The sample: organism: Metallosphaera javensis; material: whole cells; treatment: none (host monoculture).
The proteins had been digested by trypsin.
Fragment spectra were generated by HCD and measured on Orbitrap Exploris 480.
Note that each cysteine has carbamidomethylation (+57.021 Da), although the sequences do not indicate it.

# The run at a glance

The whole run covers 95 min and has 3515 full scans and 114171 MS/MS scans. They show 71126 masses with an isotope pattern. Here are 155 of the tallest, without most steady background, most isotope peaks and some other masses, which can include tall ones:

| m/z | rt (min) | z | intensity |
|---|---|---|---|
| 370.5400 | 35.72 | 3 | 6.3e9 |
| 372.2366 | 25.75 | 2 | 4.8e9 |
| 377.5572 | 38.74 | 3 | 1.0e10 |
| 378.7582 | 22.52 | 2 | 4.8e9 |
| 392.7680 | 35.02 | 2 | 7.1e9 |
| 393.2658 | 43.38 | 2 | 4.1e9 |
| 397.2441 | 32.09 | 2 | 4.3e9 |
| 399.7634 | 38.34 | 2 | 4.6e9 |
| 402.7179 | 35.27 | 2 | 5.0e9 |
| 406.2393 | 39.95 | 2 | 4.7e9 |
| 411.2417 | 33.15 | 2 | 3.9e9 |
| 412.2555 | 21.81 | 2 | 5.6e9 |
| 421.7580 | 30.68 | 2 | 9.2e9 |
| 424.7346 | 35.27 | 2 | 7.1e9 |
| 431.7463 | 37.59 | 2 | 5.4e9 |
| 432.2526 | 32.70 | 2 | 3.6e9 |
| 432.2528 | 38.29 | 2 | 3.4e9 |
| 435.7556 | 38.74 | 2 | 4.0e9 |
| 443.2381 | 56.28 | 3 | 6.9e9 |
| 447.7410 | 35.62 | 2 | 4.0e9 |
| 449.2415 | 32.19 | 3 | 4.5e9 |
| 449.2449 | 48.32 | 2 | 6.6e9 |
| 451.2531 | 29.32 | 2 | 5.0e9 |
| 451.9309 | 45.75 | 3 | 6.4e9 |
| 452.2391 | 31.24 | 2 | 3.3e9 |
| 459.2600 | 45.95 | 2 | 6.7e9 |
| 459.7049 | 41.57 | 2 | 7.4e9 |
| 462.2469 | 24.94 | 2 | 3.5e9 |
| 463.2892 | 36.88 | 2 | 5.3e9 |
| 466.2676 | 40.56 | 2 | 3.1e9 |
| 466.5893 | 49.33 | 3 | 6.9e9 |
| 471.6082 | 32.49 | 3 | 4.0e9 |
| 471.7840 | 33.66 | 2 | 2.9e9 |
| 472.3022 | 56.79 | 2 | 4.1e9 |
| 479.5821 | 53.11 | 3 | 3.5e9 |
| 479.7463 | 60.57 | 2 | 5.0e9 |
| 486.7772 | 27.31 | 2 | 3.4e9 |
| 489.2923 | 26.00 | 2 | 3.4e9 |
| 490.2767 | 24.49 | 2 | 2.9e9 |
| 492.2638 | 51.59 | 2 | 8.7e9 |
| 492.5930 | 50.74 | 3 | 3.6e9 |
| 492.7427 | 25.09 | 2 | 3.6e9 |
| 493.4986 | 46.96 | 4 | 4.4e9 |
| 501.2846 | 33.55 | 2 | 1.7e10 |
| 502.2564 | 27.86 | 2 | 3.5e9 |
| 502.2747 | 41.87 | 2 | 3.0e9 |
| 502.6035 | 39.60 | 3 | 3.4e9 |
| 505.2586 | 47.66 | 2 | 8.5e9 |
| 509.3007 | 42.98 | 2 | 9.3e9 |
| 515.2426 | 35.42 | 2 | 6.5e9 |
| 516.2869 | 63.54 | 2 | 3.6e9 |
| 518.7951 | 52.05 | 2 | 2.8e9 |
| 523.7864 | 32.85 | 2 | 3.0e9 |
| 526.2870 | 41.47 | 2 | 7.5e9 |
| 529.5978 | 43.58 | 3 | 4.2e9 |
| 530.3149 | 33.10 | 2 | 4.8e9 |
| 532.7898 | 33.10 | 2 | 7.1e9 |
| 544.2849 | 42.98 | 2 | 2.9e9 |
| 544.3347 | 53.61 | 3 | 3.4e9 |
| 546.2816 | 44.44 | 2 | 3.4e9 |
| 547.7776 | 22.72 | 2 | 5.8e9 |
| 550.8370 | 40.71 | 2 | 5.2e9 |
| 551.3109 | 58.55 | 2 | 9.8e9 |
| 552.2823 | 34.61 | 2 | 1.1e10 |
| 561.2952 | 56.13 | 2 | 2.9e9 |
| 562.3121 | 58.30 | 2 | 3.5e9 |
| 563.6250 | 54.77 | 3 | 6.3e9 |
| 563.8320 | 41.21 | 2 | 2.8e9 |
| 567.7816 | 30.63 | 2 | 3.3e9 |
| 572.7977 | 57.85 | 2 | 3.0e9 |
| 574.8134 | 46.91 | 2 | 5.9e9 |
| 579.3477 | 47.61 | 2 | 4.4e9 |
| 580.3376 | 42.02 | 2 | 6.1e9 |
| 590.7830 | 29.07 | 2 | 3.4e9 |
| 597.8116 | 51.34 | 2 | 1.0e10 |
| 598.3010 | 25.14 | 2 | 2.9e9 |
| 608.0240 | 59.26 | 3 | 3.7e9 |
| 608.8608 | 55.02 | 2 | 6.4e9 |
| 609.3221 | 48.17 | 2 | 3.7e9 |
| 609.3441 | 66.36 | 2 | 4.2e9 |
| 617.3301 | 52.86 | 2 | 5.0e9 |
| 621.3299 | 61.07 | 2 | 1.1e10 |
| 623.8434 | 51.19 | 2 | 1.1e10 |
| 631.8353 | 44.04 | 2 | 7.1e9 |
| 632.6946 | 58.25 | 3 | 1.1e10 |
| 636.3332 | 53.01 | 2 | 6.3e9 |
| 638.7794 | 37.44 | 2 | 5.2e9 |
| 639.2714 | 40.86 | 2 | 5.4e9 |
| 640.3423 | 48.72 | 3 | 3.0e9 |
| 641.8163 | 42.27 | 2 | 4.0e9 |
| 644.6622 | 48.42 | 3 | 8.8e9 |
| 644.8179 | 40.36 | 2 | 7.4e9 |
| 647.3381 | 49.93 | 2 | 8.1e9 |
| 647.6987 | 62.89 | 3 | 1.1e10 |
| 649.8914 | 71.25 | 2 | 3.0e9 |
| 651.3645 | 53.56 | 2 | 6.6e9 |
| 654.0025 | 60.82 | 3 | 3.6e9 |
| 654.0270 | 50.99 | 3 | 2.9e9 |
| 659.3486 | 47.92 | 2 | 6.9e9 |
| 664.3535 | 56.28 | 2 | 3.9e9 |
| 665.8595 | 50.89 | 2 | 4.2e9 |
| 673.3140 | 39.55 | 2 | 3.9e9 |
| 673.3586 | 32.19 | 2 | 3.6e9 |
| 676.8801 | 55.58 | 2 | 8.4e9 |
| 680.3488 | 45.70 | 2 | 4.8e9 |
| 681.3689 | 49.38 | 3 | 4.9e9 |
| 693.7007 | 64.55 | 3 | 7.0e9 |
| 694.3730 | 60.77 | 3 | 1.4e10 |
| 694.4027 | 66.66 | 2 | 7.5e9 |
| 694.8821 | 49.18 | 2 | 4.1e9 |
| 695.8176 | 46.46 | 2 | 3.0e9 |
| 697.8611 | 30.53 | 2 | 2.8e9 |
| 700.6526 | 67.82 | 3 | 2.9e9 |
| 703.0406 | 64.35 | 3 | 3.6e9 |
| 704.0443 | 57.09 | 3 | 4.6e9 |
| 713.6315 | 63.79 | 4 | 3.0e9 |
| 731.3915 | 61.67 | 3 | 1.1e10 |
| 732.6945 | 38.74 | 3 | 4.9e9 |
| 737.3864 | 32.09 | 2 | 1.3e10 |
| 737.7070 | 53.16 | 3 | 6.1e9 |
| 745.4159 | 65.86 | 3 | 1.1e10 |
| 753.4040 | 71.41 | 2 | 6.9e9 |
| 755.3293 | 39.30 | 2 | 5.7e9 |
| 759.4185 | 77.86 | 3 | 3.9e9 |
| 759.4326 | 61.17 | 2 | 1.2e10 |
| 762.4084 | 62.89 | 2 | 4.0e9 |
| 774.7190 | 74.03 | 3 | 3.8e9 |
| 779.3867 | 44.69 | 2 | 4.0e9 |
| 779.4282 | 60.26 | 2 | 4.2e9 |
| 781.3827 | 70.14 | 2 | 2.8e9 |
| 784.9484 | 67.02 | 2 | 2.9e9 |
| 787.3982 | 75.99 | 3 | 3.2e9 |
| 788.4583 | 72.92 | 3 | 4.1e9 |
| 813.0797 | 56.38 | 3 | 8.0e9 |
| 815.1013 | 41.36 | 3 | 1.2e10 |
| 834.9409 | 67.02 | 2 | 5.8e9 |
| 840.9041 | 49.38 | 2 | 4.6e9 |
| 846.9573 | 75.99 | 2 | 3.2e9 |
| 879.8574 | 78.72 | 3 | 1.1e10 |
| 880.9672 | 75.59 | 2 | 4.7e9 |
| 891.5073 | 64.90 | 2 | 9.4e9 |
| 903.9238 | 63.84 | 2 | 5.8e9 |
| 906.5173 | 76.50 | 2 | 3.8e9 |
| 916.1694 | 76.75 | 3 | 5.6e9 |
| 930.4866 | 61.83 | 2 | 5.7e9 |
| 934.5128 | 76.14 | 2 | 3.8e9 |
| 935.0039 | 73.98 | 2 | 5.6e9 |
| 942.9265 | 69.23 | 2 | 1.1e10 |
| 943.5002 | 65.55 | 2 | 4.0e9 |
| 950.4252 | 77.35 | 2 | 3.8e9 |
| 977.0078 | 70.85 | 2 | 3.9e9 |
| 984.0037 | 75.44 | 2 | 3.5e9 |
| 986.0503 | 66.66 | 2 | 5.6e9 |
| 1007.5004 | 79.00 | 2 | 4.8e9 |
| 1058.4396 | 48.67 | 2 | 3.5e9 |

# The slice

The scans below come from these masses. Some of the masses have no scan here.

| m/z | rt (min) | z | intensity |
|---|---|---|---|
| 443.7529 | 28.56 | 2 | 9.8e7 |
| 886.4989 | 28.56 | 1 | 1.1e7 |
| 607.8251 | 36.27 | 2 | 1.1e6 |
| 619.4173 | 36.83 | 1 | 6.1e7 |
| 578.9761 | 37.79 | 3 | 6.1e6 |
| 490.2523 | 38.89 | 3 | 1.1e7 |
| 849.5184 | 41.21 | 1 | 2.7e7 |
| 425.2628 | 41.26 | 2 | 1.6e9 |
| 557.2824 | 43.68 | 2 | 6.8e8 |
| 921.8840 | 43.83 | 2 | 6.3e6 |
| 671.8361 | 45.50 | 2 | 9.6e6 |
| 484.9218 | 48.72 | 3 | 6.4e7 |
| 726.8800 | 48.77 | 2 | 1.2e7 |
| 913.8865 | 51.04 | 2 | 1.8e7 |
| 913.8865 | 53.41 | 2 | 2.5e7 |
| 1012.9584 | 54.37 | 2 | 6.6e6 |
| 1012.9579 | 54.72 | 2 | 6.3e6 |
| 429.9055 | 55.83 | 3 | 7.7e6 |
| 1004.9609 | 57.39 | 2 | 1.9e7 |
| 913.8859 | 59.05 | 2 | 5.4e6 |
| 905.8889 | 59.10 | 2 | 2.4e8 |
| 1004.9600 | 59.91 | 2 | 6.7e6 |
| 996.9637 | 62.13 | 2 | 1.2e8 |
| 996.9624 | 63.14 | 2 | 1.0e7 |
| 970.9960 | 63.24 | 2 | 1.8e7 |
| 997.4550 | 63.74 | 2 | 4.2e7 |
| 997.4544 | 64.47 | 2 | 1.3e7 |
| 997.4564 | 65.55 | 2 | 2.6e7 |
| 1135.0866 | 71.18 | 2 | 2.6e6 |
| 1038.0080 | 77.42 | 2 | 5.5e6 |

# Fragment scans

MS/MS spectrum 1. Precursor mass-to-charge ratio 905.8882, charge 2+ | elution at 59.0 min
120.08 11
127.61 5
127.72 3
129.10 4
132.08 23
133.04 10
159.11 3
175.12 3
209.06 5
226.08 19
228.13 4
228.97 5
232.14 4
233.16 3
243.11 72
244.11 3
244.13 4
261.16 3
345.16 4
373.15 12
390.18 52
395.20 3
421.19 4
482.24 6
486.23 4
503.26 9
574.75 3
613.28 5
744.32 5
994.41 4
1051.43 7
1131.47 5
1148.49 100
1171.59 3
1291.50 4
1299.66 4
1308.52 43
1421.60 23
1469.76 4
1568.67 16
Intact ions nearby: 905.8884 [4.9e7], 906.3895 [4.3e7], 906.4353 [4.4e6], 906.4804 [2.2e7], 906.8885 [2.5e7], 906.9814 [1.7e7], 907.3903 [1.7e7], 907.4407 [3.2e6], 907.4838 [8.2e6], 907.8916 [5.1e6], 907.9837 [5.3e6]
Match: NQFLCPGSYMMSYGR, 0.99
Peak annotations: 120.08 F immonium, 133.04 C(cam) immonium, 175.12 y1, 226.08 b2-NH3, 232.14 y2, 233.16 int(FL-CO), 243.11 b2, 261.16 int(FL), 373.15 b3-NH3, 390.18 b3, 395.20 y3, 421.19 int(FLC), 482.24 y4, 486.23 b4-NH3, 503.26 b4, 574.75 y10 2+, 613.28 y5, 744.32 y6, 994.41 y8, 1051.43 y9, 1131.47 y10-NH3, 1148.49 y10, 1308.52 y11, 1421.60 y12, 1568.67 y13

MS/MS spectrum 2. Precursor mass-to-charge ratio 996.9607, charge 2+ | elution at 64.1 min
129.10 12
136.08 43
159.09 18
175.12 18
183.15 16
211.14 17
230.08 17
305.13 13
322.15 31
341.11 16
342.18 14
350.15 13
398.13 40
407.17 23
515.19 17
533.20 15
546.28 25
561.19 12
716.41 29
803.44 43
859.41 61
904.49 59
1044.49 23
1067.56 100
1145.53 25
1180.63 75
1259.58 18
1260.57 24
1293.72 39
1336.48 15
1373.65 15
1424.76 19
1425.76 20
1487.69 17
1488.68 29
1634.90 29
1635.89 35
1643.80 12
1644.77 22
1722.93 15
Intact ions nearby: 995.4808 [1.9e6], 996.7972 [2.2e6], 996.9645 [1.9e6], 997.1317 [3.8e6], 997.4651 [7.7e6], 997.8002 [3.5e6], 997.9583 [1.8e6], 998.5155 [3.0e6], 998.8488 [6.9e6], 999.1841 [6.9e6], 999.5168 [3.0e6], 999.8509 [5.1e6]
Match: WYGVDLNTGQPTDNWAR, 0.99
Peak annotations: 136.08 Y immonium, 159.09 W immonium, 175.12 y1, 322.15 a2, 350.15 b2, 407.17 b3, 546.28 y4, 859.41 y7, 1044.49 y9, 1145.53 y10, 1259.58 y11, 1487.69 y13, 1488.68 y13 isotope

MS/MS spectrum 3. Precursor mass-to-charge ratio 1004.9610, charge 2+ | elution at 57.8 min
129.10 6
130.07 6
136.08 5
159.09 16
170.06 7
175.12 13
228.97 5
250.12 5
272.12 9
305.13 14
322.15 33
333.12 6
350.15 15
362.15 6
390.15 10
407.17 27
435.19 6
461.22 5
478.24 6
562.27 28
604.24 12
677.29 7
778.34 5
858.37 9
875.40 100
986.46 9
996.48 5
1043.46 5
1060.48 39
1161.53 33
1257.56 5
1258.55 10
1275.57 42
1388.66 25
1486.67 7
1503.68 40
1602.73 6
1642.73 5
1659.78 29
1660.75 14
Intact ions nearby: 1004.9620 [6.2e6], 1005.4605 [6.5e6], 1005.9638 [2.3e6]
Relative to scan 2, this peptide measures about 16.00 Da heavier. Shared peaks include that scan's b2, b3 and y1. Shifted by that mass: scan 2's y4 to 562.27, y7 to 875.40, y9 to 1060.48, y10 to 1161.53, y11 to 1275.57.
Match: WYGVDLNTGQPTDNW(ox)AR, 0.70
Peak annotations: 136.08 Y immonium, 159.09 W immonium, 175.12 y1, 272.12 int(GVD), 322.15 a2, 350.15 b2, 407.17 b3, 435.19 int(YGVD), 562.27 y4, 778.34 y6, 858.37 y7-NH3, 875.40 y7, 1043.46 y9-NH3, 1060.48 y9, 1161.53 y10, 1257.56 y11-H2O, 1258.55 y11-NH3, 1275.57 y11, 1388.66 y12, 1486.67 y13-NH3, 1503.68 y13, 1659.78 y15

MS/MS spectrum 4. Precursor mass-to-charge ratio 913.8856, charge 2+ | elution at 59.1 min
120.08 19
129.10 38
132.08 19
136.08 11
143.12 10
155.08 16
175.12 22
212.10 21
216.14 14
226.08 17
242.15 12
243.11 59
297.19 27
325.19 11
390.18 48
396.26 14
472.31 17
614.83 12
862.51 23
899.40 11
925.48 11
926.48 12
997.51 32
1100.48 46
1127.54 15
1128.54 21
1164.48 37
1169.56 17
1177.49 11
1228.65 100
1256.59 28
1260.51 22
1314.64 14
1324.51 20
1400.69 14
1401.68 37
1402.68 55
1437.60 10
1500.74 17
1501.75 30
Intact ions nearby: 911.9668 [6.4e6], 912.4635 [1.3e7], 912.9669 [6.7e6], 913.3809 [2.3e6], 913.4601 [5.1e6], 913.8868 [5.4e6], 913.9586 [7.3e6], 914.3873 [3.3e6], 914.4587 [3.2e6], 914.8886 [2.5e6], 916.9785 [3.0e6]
Match: NQFLCPGSYM(ox)MSYGR, 0.50; or NQFLCPGSYMM(ox)SYGR, 0.40
Too few site-determining ions to place the modification firmly.
Peak annotations (first sequence): 120.08 F immonium, 136.08 Y immonium, 175.12 y1, 226.08 b2-NH3, 243.11 b2, 390.18 b3, 1100.48 y10-CH4SO, 1164.48 y10, 1260.51 y11-CH4SO, 1324.51 y11, 1437.60 y12

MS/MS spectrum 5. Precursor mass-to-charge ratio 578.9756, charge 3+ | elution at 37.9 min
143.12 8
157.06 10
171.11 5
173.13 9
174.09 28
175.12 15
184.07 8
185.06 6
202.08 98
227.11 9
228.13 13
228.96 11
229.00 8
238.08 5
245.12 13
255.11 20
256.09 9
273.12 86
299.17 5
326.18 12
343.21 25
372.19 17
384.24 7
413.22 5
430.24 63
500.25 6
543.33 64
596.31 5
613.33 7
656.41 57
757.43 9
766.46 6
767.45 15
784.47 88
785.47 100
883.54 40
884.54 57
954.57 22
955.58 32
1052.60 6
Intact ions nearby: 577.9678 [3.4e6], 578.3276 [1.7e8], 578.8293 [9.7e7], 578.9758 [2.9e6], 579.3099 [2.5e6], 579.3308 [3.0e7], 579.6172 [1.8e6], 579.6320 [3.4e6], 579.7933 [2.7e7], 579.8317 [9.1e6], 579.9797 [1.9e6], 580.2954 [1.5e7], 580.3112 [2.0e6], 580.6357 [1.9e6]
Match: no reliable match
A peptide near this m/z would explain some peaks: NSAVQLLSPAR (2+), giving 175.12 y1, 202.08 b2, 273.12 b3, 343.21 y3, 372.19 b4, 430.24 y4, 500.25 b5, 543.33 y5, 613.33 b6, 656.41 y6, 784.47 y7, 883.54 y8, 954.57 y9

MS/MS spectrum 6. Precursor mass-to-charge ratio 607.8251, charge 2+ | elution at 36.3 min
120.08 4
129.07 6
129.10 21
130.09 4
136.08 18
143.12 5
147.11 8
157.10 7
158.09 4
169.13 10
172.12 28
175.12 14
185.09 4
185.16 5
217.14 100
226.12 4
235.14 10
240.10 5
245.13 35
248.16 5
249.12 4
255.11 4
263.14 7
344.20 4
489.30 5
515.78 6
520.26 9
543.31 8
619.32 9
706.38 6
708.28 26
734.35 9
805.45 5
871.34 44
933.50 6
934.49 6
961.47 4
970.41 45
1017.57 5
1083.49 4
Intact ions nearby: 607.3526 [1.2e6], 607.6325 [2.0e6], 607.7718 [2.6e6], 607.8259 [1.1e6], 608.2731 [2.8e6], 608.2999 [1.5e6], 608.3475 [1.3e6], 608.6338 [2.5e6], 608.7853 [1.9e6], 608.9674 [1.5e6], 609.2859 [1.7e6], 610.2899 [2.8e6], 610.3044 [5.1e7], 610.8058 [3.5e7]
Match: PSPGAVYPALDK, 0.90
Peak annotations: 129.10 y1-H2O, 130.09 y1-NH3, 136.08 Y immonium, 147.11 y1, 157.10 a2, 185.09 b2, 515.78 y10 2+, 543.31 y5, 706.38 y6, 805.45 y7, 933.50 y9

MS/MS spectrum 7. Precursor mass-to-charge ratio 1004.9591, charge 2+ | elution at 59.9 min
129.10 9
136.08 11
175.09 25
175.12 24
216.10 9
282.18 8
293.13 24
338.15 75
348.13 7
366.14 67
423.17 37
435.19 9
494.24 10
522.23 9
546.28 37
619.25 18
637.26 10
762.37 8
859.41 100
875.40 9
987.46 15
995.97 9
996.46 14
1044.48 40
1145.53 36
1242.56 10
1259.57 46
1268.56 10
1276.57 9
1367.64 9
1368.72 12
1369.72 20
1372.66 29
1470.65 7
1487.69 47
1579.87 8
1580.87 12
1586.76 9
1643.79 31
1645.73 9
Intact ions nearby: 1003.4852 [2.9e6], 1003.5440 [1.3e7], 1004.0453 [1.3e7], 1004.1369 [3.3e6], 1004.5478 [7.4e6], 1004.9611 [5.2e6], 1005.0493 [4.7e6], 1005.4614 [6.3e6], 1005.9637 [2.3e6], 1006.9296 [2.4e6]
Compared with scan 2, the neutral mass is about 16.00 Da heavier. Shared peaks include that scan's y1, y4, y7, y9, y10, y11 and y13. Shifted by that mass: scan 2's b2 to 366.14, b3 to 423.17.
Match: W(ox)YGVDLNTGQPTDNWAR, 0.75
Peak annotations: 136.08 Y immonium, 175.09 a1, 175.12 y1, 216.10 int(NT), 338.15 a2, 348.13 b2-H2O, 366.14 b2, 423.17 b3, 435.19 int(YGVD), 494.24 y8 2+, 522.23 b4, 546.28 y4, 619.25 b5-H2O, 637.26 b5, 859.41 y7, 987.46 y8, 1044.48 y9, 1145.53 y10, 1242.56 y11-NH3, 1259.57 y11, 1372.66 y12, 1470.65 y13-NH3, 1487.69 y13, 1586.76 y14, 1643.79 y15

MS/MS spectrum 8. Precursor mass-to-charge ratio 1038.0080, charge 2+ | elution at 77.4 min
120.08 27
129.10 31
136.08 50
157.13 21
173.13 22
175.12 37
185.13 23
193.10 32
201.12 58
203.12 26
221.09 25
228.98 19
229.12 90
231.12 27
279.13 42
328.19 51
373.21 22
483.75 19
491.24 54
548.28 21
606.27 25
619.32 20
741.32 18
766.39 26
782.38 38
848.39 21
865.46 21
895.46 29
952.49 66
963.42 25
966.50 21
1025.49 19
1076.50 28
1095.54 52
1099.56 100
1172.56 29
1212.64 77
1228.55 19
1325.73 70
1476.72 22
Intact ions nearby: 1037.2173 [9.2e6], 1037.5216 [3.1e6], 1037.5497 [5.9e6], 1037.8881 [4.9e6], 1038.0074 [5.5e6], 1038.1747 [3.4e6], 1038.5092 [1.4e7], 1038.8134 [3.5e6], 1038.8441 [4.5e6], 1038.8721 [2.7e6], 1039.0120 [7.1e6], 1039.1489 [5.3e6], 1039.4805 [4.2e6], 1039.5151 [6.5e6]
Match: GYADEDVLLFSVFRPSPY, 0.99
Peak annotations: 120.08 F immonium, 136.08 Y immonium, 193.10 a2, 221.09 b2, 279.13 y2, 328.19 int(DVL), 619.32 y5, 766.39 y6, 865.46 y7, 952.49 y8, 1099.56 y9, 1212.64 y10, 1325.73 y11

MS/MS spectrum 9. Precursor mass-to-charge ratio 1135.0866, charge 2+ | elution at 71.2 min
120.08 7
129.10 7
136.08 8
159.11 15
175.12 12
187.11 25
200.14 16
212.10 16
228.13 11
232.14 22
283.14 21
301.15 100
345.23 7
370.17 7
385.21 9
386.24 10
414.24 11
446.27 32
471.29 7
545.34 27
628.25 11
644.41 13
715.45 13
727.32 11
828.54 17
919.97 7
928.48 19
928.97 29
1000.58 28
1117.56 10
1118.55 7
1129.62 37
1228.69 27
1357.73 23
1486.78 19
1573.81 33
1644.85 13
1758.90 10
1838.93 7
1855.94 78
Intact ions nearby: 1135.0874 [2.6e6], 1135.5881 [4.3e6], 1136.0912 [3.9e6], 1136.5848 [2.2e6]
Match: SVNLPNASEEVEGDLAVVTIGR, 0.99
Peak annotations: 159.11 a2, 175.12 y1, 187.11 b2, 200.14 int(NL-CO), 212.10 int(PN), 228.13 int(NL), 232.14 y2, 283.14 b3-H2O, 301.15 b3, 345.23 y3, 370.17 int(PNAS), 386.24 a4, 414.24 b4, 446.27 y4, 545.34 y5, 628.25 int(PNASEE), 644.41 y6, 715.45 y7, 828.54 y8, 919.97 y18-NH3 2+, 928.48 y18 2+, 928.97 y18 2+ isotope, 1000.58 y10, 1129.62 y11, 1228.69 y12, 1357.73 y13, 1486.78 y14, 1573.81 y15, 1644.85 y16, 1758.90 y17, 1838.93 y18-NH3, 1855.94 y18

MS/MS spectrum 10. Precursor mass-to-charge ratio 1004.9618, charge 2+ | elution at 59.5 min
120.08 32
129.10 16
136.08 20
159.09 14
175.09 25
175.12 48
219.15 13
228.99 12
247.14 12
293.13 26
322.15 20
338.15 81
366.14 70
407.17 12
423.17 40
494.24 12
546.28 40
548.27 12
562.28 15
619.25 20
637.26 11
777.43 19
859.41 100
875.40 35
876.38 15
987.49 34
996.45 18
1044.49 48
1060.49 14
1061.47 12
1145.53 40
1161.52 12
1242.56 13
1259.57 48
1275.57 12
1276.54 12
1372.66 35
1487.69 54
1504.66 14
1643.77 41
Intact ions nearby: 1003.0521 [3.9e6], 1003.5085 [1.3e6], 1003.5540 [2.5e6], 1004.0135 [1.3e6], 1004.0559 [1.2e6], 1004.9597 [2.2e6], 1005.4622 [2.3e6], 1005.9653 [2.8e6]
Compared with scan 2, this peptide measures about 16.00 Da heavier. The peaks in common include that scan's y1, y4, y7, y9, y10, y11 and y13. Shifted by that mass: scan 2's b2 to 366.14, b3 to 423.17.
Match: W(ox)YGVDLNTGQPTDNWAR, 0.75
Peak annotations: 136.08 Y immonium, 159.09 W immonium, 175.09 a1, 175.12 y1, 338.15 a2, 366.14 b2, 423.17 b3, 494.24 y8 2+, 546.28 y4, 619.25 b5-H2O, 637.26 b5, 859.41 y7, 996.45 precursor-NH3 2+, 1044.49 y9, 1145.53 y10, 1259.57 y11, 1372.66 y12, 1487.69 y13, 1643.77 y15

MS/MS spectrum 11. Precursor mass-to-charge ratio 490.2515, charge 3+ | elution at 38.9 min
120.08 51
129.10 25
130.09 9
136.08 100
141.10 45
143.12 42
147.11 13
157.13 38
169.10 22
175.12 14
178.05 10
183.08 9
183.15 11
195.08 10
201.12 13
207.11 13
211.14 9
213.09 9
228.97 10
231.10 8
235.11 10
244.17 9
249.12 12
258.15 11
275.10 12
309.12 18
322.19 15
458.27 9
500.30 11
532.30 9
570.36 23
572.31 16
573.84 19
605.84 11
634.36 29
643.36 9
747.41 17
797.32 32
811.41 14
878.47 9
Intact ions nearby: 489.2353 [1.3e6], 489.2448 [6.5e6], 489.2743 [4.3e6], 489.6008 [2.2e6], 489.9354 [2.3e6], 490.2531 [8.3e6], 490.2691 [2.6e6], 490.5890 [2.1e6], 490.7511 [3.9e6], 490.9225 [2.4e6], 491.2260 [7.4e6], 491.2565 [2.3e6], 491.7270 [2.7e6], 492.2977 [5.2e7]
Match: unidentified

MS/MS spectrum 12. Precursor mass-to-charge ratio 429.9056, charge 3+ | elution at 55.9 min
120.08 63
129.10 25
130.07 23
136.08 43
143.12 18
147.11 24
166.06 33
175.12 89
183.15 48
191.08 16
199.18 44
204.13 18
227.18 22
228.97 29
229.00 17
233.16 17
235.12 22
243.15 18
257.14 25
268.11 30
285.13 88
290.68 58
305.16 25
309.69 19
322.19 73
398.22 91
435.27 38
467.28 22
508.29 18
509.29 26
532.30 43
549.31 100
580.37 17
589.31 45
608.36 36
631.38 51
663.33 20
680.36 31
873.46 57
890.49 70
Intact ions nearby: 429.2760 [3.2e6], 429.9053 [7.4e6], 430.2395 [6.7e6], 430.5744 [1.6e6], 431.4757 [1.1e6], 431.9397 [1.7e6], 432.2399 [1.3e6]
Match: LFHPIMNLFR, 0.99
Peak annotations: 120.08 F immonium, 175.12 y1, 233.16 a2, 235.12 int(HP), 257.14 int(FH-CO), 285.13 int(FH), 305.16 y2-NH3, 322.19 y2, 398.22 b3, 435.27 y3, 549.31 y4, 608.36 b5, 663.33 y5-NH3, 680.36 y5, 873.46 y7-NH3, 890.49 y7

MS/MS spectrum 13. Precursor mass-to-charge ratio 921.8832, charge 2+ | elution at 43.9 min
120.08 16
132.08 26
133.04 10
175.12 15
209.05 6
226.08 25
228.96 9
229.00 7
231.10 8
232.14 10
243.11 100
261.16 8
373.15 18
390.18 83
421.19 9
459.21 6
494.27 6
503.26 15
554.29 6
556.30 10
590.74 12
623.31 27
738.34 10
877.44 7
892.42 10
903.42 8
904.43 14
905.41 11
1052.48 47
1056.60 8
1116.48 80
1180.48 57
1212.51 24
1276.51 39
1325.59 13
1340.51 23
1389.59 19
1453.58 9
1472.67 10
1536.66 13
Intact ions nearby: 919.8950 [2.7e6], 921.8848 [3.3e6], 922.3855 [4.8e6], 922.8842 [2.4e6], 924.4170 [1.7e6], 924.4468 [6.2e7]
Against scan 1, this peptide measures about 31.99 Da heavier. Recurring here: that scan's b2, b3, b4, y1 and y2. Shifted by that mass, divided by the ion's charge: that scan's y10 to 1180.48, y10 2+ to 590.74, y11 to 1340.51, y12 to 1453.58.
Match: NQFLCPGSYM(ox)M(ox)SYGR, 0.90
Peak annotations: 120.08 F immonium, 133.04 C(cam) immonium, 175.12 y1, 226.08 b2-NH3, 232.14 y2, 243.11 b2, 261.16 int(FL), 373.15 b3-NH3, 390.18 b3, 421.19 int(FLC), 503.26 b4, 590.74 y10 2+, 1116.48 y10-CH4SO, 1180.48 y10, 1276.51 y11-CH4SO, 1340.51 y11, 1389.59 y12-CH4SO, 1453.58 y12, 1536.66 y13-CH4SO

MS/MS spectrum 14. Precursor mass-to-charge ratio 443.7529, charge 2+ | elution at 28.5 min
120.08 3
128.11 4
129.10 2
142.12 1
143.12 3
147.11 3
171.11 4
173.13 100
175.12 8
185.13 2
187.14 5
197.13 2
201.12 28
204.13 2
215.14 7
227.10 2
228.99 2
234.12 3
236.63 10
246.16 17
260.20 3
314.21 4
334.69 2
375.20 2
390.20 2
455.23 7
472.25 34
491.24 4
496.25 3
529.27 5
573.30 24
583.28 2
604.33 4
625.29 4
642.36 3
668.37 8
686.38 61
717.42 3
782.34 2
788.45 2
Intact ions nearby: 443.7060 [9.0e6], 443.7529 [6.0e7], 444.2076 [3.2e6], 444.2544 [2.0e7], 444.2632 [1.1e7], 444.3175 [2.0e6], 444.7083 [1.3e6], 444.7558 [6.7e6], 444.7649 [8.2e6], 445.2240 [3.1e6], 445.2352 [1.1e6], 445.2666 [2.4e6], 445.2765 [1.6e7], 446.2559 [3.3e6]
Match: SILTPEAR, 0.99
Peak annotations: 173.13 a2, 175.12 y1, 187.14 int(LT-CO), 197.13 int(LT-H2O), 201.12 b2, 215.14 int(LT), 227.10 int(PE), 236.63 y4 2+, 246.16 y2, 314.21 b3, 334.69 y6-H2O 2+, 375.20 y3, 455.23 y4-NH3, 472.25 y4, 573.30 y5, 668.37 y6-H2O, 686.38 y6

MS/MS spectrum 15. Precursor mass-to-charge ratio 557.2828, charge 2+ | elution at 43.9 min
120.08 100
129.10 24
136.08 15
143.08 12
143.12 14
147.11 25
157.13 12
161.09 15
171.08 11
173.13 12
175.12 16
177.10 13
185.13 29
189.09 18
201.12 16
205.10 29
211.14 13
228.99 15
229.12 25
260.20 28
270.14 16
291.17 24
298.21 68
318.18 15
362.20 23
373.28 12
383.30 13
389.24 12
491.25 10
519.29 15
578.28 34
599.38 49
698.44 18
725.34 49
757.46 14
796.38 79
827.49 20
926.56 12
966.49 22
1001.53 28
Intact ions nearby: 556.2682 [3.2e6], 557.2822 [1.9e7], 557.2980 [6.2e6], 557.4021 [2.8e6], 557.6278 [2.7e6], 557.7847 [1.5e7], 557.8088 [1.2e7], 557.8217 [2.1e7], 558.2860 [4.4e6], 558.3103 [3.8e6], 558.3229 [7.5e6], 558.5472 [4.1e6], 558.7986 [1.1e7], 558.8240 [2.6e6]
Match: FGIAFSEASGK, 0.99
Peak annotations: 120.08 F immonium, 129.10 y1-H2O, 147.11 y1, 157.13 int(IA-CO), 177.10 a2, 185.13 int(IA), 205.10 b2, 291.17 y3, 318.18 b3, 362.20 y4, 491.25 y5, 578.28 y6, 725.34 y7, 796.38 y8, 966.49 y10

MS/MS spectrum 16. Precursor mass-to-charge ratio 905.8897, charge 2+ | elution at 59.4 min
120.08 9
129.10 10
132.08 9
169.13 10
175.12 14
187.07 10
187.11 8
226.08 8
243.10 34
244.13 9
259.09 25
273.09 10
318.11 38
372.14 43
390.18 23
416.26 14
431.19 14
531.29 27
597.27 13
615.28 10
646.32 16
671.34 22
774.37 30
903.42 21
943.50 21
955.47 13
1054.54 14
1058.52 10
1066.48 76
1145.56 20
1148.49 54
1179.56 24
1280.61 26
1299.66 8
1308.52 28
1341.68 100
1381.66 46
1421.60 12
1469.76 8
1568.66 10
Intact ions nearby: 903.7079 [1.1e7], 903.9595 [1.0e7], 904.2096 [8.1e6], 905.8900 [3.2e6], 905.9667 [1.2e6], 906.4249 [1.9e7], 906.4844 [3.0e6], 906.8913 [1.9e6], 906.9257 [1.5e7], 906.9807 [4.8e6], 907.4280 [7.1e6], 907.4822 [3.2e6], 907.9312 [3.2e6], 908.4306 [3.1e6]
The same precursor as scan 1 and at about the same time. The peaks in common include that scan's b3, y1, y10, y11, y12 and y13.
Match: NQFLCPGSYMMSYGR, 0.90
Peak annotations: 120.08 F immonium, 175.12 y1, 226.08 b2-NH3, 390.18 b3, 1148.49 y10, 1308.52 y11, 1421.60 y12, 1568.66 y13

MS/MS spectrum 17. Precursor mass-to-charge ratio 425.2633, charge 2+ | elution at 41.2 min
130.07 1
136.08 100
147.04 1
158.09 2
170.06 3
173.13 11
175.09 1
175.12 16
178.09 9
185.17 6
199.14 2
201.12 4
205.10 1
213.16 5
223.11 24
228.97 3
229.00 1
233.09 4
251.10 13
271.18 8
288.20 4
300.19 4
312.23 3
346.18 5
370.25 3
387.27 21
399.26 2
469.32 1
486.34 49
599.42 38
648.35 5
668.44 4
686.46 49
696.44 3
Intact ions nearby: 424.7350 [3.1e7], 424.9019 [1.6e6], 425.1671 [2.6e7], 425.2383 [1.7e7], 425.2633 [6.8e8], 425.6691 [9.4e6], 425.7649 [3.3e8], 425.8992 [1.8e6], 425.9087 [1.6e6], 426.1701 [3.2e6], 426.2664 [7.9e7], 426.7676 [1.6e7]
Match: YSIVVIR, 0.99
Peak annotations: 136.08 Y immonium, 158.09 y1-NH3, 173.13 int(SI-CO), 175.12 y1, 185.17 int(IV-CO), 199.14 int(VV), 201.12 int(SI), 213.16 int(IV), 223.11 a2, 233.09 b2-H2O, 251.10 b2, 271.18 y2-NH3, 288.20 y2, 300.19 int(SIV), 312.23 int(IVV), 346.18 b3-H2O, 370.25 y3-NH3, 387.27 y3, 399.26 int(SIVV), 469.32 y4-NH3, 486.34 y4, 599.42 y5, 668.44 y6-H2O, 686.46 y6

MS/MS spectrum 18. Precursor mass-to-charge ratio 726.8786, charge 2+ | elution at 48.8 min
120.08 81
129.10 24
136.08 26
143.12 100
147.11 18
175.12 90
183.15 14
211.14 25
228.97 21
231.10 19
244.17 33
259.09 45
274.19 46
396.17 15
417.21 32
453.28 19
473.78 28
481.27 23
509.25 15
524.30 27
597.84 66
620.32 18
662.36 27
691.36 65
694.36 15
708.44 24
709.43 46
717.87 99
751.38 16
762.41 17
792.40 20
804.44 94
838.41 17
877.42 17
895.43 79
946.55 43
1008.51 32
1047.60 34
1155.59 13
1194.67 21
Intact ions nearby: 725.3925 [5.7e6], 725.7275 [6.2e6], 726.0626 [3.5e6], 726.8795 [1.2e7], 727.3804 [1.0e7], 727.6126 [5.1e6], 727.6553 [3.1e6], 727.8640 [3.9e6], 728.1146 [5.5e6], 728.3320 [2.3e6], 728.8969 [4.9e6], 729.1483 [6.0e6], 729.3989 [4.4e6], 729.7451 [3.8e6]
Match: EEFTK(me)IANSLMR, 0.90
Peak annotations: 120.08 F immonium, 175.12 y1, 231.10 a2, 244.17 int(TK(me)), 259.09 b2, 473.78 y8 2+, 509.25 b9-NH3 2+, 524.30 y9 2+, 597.84 y10 2+, 620.32 y5, 662.36 y11 2+, 691.36 y6, 717.87 precursor-H2O 2+, 762.41 b6, 804.44 y7, 946.55 y8, 1047.60 y9, 1194.67 y10

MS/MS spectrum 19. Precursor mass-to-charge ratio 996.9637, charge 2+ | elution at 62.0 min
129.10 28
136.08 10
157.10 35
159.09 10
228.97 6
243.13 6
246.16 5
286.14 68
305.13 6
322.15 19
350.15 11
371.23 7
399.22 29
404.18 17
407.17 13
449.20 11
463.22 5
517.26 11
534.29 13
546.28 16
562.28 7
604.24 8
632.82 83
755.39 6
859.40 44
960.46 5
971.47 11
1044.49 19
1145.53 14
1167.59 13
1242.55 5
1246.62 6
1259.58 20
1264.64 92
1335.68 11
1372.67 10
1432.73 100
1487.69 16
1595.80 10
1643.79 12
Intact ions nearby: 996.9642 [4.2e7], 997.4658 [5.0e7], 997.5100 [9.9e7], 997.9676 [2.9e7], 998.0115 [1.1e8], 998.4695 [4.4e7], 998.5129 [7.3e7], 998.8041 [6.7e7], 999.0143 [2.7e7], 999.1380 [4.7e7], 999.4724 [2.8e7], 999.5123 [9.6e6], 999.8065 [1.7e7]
The same precursor as scan 2, but 2 min earlier. Shared peaks include that scan's b2, b3, y4, y7, y9, y10, y11 and y13.
Match: WYGVDLNTGQPTDNWAR, 0.99
Peak annotations: 136.08 Y immonium, 159.09 W immonium, 246.16 y2, 322.15 a2, 350.15 b2, 407.17 b3, 546.28 y4, 859.40 y7, 1044.49 y9, 1145.53 y10, 1242.55 y11-NH3, 1259.58 y11, 1372.67 y12, 1487.69 y13, 1643.79 y15
Likely also present: GVELYPAPPVSEYSSLTGK (2+), giving 157.10 b2, 286.14 b3, 399.22 b4, 562.28 b5, 755.39 y7, 971.47 y9, 1167.59 y11, 1264.64 y12, 1335.68 y13, 1432.73 y14, 1595.80 y15

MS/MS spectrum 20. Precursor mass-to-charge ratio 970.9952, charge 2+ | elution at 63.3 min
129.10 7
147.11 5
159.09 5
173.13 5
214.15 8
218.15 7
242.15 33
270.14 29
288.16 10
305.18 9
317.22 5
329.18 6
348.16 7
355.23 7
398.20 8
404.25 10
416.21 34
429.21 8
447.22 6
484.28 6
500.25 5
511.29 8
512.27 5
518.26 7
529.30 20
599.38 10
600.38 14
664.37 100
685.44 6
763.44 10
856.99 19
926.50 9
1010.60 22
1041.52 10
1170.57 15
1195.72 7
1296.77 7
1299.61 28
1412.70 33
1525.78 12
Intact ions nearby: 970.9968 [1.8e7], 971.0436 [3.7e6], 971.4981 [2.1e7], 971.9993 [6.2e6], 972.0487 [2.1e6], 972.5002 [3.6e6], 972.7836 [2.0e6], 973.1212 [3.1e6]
Match: SSIQIIEEDYVPYSVAK, 0.99
Peak annotations: 129.10 y1-H2O, 147.11 y1, 214.15 int(IQ-CO), 218.15 y2, 242.15 int(IQ), 270.14 b3-H2O, 288.16 b3, 317.22 y3, 329.18 int(SIQ), 348.16 int(PYS), 355.23 int(IQI), 398.20 b4-H2O, 404.25 y4, 416.21 b4, 447.22 int(VPYS), 484.28 int(QIIE), 511.29 b5-H2O, 512.27 b5-NH3, 518.26 int(PYSVA), 529.30 b5, 664.37 y6, 926.50 y8, 1041.52 y9, 1170.57 y10, 1299.61 y11, 1412.70 y12, 1525.78 y13
Likely also present: IDPATFTGKPIDLGGLAVR (2+), giving 685.44 y7, 1010.60 y10, 1195.72 y12, 1296.77 y13

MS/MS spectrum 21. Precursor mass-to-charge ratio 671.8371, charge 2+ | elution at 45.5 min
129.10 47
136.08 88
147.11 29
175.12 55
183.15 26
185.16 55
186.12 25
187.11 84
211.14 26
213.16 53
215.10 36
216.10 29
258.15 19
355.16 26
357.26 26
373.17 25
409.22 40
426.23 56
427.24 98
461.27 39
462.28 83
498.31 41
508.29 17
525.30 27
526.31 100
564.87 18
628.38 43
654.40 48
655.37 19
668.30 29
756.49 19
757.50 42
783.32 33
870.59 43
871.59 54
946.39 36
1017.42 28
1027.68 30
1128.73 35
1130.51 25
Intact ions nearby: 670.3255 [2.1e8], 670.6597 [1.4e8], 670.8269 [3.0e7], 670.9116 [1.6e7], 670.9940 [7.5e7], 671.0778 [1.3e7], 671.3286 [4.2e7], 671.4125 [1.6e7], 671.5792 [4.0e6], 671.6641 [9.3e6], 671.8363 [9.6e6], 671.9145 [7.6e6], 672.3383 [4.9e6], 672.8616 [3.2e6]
Match: IVLAYDGSDYAR, 0.99
Peak annotations: 136.08 Y immonium, 175.12 y1, 185.16 a2, 213.16 b2, 409.22 y3, 668.30 y6, 783.32 y7, 946.39 y8, 1017.42 y9, 1130.51 y10

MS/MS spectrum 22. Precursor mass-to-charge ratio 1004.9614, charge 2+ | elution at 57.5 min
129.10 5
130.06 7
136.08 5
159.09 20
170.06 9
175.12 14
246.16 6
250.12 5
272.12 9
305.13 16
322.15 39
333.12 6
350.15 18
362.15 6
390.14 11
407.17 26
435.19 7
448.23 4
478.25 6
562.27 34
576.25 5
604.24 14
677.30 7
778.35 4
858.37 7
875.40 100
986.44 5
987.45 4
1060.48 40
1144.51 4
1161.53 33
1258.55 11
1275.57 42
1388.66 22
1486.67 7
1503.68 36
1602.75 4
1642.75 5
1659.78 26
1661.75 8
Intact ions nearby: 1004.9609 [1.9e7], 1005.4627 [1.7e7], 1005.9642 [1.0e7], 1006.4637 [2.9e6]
Relative to scan 19, the neutral mass is about 16.00 Da heavier. The peaks in common include that scan's b2, b3 and y2. Shifted by that mass: that scan's y4 to 562.27, y7 to 875.40, y9 to 1060.48, y10 to 1161.53, y11 to 1275.57.
Match: WYGVDLNTGQPTDNW(ox)AR, 0.90
Peak annotations: 136.08 Y immonium, 159.09 W immonium, 175.12 y1, 246.16 y2, 272.12 int(GVD), 322.15 a2, 350.15 b2, 407.17 b3, 435.19 int(YGVD), 448.23 y3, 562.27 y4, 677.30 y5, 778.35 y6, 858.37 y7-NH3, 875.40 y7, 986.44 y8-NH3, 1060.48 y9, 1144.51 y10-NH3, 1161.53 y10, 1258.55 y11-NH3, 1275.57 y11, 1388.66 y12, 1486.67 y13-NH3, 1503.68 y13, 1602.75 y14, 1642.75 y15-NH3, 1659.78 y15

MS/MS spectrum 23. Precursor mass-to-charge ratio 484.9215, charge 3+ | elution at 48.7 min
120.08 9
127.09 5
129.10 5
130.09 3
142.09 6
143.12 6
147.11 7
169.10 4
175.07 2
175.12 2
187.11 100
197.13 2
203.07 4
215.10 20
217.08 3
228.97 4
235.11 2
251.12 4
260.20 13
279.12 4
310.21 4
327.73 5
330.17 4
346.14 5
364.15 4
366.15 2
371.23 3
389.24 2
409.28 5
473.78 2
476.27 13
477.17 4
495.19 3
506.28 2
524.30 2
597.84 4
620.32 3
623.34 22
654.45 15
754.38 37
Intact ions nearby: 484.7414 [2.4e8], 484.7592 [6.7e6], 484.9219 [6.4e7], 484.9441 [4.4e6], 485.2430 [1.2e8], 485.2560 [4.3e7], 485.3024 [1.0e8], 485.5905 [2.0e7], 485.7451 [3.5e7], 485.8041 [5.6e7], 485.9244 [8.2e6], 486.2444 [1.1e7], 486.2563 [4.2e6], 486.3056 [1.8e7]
Match: EEFTK(me)IANSLMR, 0.40
Peak annotations: 120.08 F immonium, 175.12 y1, 473.78 y8 2+, 506.28 y4, 524.30 y9 2+, 597.84 y10 2+, 620.32 y5

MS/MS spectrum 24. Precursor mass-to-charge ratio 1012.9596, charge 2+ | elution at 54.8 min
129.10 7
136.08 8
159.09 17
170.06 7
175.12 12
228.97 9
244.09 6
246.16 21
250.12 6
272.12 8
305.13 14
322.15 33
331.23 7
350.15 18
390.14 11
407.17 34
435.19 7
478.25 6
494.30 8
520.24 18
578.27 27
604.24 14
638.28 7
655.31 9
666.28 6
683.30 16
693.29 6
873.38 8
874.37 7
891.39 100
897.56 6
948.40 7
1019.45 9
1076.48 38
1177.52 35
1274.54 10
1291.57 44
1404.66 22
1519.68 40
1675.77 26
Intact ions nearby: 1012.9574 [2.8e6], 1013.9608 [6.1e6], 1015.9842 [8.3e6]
Compared with scan 19, the neutral mass is about 31.99 Da heavier. Shared peaks include that scan's b2, b3 and y2. Shifted by that mass: that scan's y4 to 578.27, y7 to 891.39, y9 to 1076.48, y10 to 1177.52, y11 to 1291.57.
Match: WYGVDLNTGQPTDNW(diox)AR, 0.90
Peak annotations: 136.08 Y immonium, 159.09 W immonium, 175.12 y1, 246.16 y2, 272.12 int(GVD), 322.15 a2, 350.15 b2, 407.17 b3, 435.19 int(YGVD), 578.27 y4, 693.29 y5, 873.38 y7-H2O, 874.37 y7-NH3, 891.39 y7, 1019.45 y8, 1076.48 y9, 1177.52 y10, 1274.54 y11-NH3, 1291.57 y11, 1404.66 y12, 1519.68 y13, 1675.77 y15

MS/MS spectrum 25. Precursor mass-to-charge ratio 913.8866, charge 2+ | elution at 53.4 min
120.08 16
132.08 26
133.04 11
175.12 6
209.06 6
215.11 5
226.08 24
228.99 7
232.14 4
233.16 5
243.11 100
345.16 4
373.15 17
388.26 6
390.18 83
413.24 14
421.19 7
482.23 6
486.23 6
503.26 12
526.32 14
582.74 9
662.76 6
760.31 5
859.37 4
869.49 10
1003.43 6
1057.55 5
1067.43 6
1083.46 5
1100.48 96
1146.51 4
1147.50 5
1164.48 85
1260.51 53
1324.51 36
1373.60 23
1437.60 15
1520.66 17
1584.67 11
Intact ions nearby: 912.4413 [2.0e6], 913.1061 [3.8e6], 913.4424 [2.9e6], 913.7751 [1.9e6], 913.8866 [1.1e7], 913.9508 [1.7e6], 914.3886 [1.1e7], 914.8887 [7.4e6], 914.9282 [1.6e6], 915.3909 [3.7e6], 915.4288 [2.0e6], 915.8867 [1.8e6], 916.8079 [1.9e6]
Against scan 13, this peptide measures about 15.99 Da lighter. The peaks in common include scan 13's b2, b3, b4, y1 and y2. Shifted by that mass, divided by the ion's charge: that scan's y10 to 1164.48, y10 2+ to 582.74, y11 to 1324.51, y12 to 1437.60.
Match: NQFLCPGSYMM(ox)SYGR, 0.50; or NQFLCPGSYM(ox)MSYGR, 0.45
Too few site-determining ions to place the modification firmly.
Peak annotations (first sequence): 120.08 F immonium, 133.04 C(cam) immonium, 175.12 y1, 215.11 a2, 226.08 b2-NH3, 232.14 y2, 243.11 b2, 373.15 b3-NH3, 390.18 b3, 421.19 int(FLC), 482.23 y4, 486.23 b4-NH3, 503.26 b4, 582.74 y10 2+, 662.76 y11 2+, 760.31 y6, 859.37 y7-CH4SO, 1003.43 y9-CH4SO, 1067.43 y9, 1100.48 y10-CH4SO, 1164.48 y10, 1260.51 y11-CH4SO, 1324.51 y11, 1373.60 y12-CH4SO, 1437.60 y12, 1520.66 y13-CH4SO, 1584.67 y13

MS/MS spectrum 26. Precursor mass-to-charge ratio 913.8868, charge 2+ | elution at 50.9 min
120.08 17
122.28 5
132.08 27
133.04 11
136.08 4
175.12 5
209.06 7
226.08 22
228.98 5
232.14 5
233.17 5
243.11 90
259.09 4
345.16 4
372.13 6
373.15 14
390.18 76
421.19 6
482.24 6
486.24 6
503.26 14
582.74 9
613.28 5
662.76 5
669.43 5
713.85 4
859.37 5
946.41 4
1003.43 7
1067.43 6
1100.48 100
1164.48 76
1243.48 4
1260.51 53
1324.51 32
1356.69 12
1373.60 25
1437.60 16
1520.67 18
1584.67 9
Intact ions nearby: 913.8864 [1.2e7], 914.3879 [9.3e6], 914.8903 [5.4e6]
Against scan 13, this peptide measures about 15.99 Da lighter. Recurring here: scan 13's b2, b3, b4, y1 and y2. Shifted by that mass, divided by the ion's charge: that scan's y10 to 1164.48, y10 2+ to 582.74, y11 to 1324.51, y12 to 1437.60.
Match: NQFLCPGSYM(ox)MSYGR, 0.95
Peak annotations: 120.08 F immonium, 133.04 C(cam) immonium, 136.08 Y immonium, 175.12 y1, 226.08 b2-NH3, 232.14 y2, 243.11 b2, 373.15 b3-NH3, 390.18 b3, 421.19 int(FLC), 482.24 y4, 486.24 b4-NH3, 503.26 b4, 582.74 y10 2+, 613.28 y5, 662.76 y11 2+, 859.37 y7-CH4SO, 946.41 y8-CH4SO, 1003.43 y9-CH4SO, 1067.43 y9, 1100.48 y10-CH4SO, 1164.48 y10, 1260.51 y11-CH4SO, 1324.51 y11, 1373.60 y12-CH4SO, 1437.60 y12, 1520.67 y13-CH4SO, 1584.67 y13

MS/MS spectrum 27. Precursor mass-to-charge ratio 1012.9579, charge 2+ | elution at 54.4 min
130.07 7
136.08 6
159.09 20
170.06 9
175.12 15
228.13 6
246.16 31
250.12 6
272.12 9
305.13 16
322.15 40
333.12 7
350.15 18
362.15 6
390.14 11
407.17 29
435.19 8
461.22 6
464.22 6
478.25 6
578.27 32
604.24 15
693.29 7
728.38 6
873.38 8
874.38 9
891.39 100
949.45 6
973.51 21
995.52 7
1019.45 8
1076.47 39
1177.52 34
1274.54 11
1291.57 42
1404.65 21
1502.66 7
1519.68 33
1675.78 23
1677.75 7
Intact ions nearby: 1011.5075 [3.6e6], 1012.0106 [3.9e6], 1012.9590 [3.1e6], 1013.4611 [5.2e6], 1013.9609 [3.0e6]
The same precursor as scan 24 and at about the same time. The peaks in common include scan 24's y7, y8, y9, y10, y11, y12, y13 and y15.
Match: WYGVDLNTGQPTDNW(diox)AR, 0.90
Peak annotations: 136.08 Y immonium, 159.09 W immonium, 175.12 y1, 228.13 int(LN), 246.16 y2, 272.12 int(GVD), 322.15 a2, 350.15 b2, 407.17 b3, 435.19 int(YGVD), 464.22 y3, 578.27 y4, 693.29 y5, 873.38 y7-H2O, 874.38 y7-NH3, 891.39 y7, 949.45 b8, 1019.45 y8, 1076.47 y9, 1177.52 y10, 1274.54 y11-NH3, 1291.57 y11, 1404.65 y12, 1502.66 y13-NH3, 1519.68 y13, 1675.78 y15

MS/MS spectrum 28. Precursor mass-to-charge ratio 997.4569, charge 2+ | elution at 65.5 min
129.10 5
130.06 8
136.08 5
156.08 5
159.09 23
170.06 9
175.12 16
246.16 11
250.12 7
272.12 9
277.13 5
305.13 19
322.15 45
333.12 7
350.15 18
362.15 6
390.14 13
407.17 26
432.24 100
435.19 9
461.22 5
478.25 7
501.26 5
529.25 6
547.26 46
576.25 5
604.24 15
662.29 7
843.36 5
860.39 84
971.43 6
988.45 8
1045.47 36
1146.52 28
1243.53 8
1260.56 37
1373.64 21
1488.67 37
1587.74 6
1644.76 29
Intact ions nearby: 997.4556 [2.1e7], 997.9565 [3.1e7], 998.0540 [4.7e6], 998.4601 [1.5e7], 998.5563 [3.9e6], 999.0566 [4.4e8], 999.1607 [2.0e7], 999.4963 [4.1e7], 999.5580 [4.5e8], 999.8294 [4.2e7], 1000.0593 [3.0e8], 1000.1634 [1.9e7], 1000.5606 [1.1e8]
Against scan 19, the neutral mass is about 0.99 Da heavier. Shared peaks include scan 19's b2, b3 and y2. Shifted by that mass: that scan's y4 to 547.26, y7 to 860.39, y9 to 1045.47, y10 to 1146.52, y11 to 1260.56.
Match: WYGVDLNTGQPTDN(deam)WAR, 0.99
Peak annotations: 136.08 Y immonium, 159.09 W immonium, 175.12 y1, 246.16 y2, 272.12 int(GVD), 322.15 a2, 350.15 b2, 407.17 b3, 432.24 y3, 435.19 int(YGVD), 529.25 y4-H2O, 547.26 y4, 662.29 y5, 843.36 y7-NH3, 860.39 y7, 971.43 y8-NH3, 988.45 y8, 1045.47 y9, 1146.52 y10, 1243.53 y11-NH3, 1260.56 y11, 1373.64 y12, 1488.67 y13, 1587.74 y14, 1644.76 y15

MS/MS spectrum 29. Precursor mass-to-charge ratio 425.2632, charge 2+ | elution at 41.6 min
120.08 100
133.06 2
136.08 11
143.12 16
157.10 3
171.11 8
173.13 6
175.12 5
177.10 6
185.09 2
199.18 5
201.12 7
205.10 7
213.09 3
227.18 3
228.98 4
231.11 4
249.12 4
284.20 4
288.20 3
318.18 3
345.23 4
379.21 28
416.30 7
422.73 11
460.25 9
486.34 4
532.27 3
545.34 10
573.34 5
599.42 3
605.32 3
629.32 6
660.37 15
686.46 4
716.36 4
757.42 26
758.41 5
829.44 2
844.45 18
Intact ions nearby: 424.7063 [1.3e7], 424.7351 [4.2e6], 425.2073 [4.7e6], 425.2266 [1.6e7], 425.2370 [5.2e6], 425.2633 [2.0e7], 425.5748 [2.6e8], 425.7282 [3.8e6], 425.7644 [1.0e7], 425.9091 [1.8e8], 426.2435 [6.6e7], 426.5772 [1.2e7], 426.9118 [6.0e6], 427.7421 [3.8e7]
The same precursor as scan 17 and at about the same time. Shared peaks include that scan's y1, y2, y4, y5 and y6.
Match: YSIVVIR, 0.90
Peak annotations: 136.08 Y immonium, 175.12 y1, 288.20 y2, 486.34 y4, 599.42 y5, 686.46 y6
Likely also present: FGILSPDEIRK (3+), giving 205.10 b2, 318.18 b3, 416.30 y3, 545.34 y4, 660.37 y5, 757.42 y6, 844.45 y7

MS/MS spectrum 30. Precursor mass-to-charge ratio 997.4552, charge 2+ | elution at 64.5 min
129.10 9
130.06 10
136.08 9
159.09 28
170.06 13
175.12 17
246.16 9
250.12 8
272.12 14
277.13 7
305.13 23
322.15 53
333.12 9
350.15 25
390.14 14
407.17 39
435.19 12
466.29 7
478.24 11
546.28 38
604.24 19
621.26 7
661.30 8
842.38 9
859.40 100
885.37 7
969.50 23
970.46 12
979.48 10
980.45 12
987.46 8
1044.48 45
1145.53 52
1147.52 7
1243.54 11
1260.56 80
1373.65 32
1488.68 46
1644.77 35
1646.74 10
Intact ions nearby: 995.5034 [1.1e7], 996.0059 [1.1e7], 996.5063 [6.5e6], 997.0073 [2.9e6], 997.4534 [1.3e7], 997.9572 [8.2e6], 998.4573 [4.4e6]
The same precursor as scan 28. A modification may sit on another residue here, which would move the fragments between the two sites. Recurring here: scan 28's b2, b3, y1, y2, y11, y12, y13 and y15.
Match: WYGVDLN(deam)TGQPTDNWAR, 0.99
Peak annotations: 136.08 Y immonium, 159.09 W immonium, 175.12 y1, 246.16 y2, 272.12 int(GVD), 322.15 a2, 350.15 b2, 407.17 b3, 435.19 int(YGVD), 546.28 y4, 621.26 b5, 661.30 y5, 842.38 y7-NH3, 859.40 y7, 987.46 y8, 1044.48 y9, 1145.53 y10, 1243.54 y11-NH3, 1260.56 y11, 1373.65 y12, 1488.68 y13, 1644.77 y15

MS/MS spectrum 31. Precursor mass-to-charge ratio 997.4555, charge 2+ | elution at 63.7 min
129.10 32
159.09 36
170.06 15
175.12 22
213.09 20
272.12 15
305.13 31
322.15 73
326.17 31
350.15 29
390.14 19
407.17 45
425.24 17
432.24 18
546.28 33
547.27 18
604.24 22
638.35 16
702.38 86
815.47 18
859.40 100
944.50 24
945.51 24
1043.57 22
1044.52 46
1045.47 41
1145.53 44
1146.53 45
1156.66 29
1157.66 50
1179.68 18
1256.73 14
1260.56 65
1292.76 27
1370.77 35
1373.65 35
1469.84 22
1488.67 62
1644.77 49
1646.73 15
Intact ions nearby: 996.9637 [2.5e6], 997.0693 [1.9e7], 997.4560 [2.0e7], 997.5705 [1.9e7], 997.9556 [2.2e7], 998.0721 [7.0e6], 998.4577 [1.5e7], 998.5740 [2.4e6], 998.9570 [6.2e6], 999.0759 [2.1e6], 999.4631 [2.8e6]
The same precursor as scan 30. A modification may sit on another residue here, which would move the fragments between the two sites. Shared peaks include that scan's b3, y1, y4, y7, y11, y12, y13 and y15.
Match: WYGVDLNTGQ(deam)PTDNWAR, 0.90
Peak annotations: 159.09 W immonium, 175.12 y1, 272.12 int(GVD), 322.15 a2, 350.15 b2, 407.17 b3, 432.24 y3, 546.28 y4, 859.40 y7, 1045.47 y9, 1146.53 y10, 1260.56 y11, 1373.65 y12, 1488.67 y13, 1644.77 y15

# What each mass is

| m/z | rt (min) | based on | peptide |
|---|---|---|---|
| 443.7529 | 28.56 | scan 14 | SILTPEAR |
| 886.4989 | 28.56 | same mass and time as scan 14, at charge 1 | SILTPEAR |
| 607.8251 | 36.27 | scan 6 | PSPGAVYPALDK |
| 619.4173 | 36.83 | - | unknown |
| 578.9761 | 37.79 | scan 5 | unknown |
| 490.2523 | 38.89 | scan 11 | unknown |
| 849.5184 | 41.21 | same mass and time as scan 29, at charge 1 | YSIVVIR |
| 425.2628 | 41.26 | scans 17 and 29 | YSIVVIR |
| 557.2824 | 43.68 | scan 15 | FGIAFSEASGK |
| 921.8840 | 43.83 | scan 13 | NQFLCPGSYM(ox)M(ox)SYGR |
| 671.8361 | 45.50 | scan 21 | IVLAYDGSDYAR |
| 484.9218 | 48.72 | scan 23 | EEFTK(me)IANSLMR (only a guess) |
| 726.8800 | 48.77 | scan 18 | EEFTK(me)IANSLMR |
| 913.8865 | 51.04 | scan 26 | NQFLCPGSYM(ox)MSYGR |
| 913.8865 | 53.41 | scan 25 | NQFLCPGSYMM(ox)SYGR (site uncertain) |
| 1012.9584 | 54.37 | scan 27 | WYGVDLNTGQPTDNW(diox)AR |
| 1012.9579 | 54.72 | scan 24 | WYGVDLNTGQPTDNW(diox)AR |
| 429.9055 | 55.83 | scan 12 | LFHPIMNLFR |
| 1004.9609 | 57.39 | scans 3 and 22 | WYGVDLNTGQPTDNW(ox)AR |
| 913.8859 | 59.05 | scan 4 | NQFLCPGSYM(ox)MSYGR (site uncertain) |
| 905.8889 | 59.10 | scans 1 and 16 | NQFLCPGSYMMSYGR |
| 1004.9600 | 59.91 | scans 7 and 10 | W(ox)YGVDLNTGQPTDNWAR (uncertain) |
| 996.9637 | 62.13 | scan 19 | WYGVDLNTGQPTDNWAR |
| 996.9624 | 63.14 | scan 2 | WYGVDLNTGQPTDNWAR |
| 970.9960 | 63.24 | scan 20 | SSIQIIEEDYVPYSVAK |
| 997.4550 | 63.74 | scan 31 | WYGVDLNTGQ(deam)PTDNWAR |
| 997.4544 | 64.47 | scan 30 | WYGVDLN(deam)TGQPTDNWAR |
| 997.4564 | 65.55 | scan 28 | WYGVDLNTGQPTDN(deam)WAR |
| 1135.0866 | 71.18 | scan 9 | SVNLPNASEEVEGDLAVVTIGR |
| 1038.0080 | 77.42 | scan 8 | GYADEDVLLFSVFRPSPY |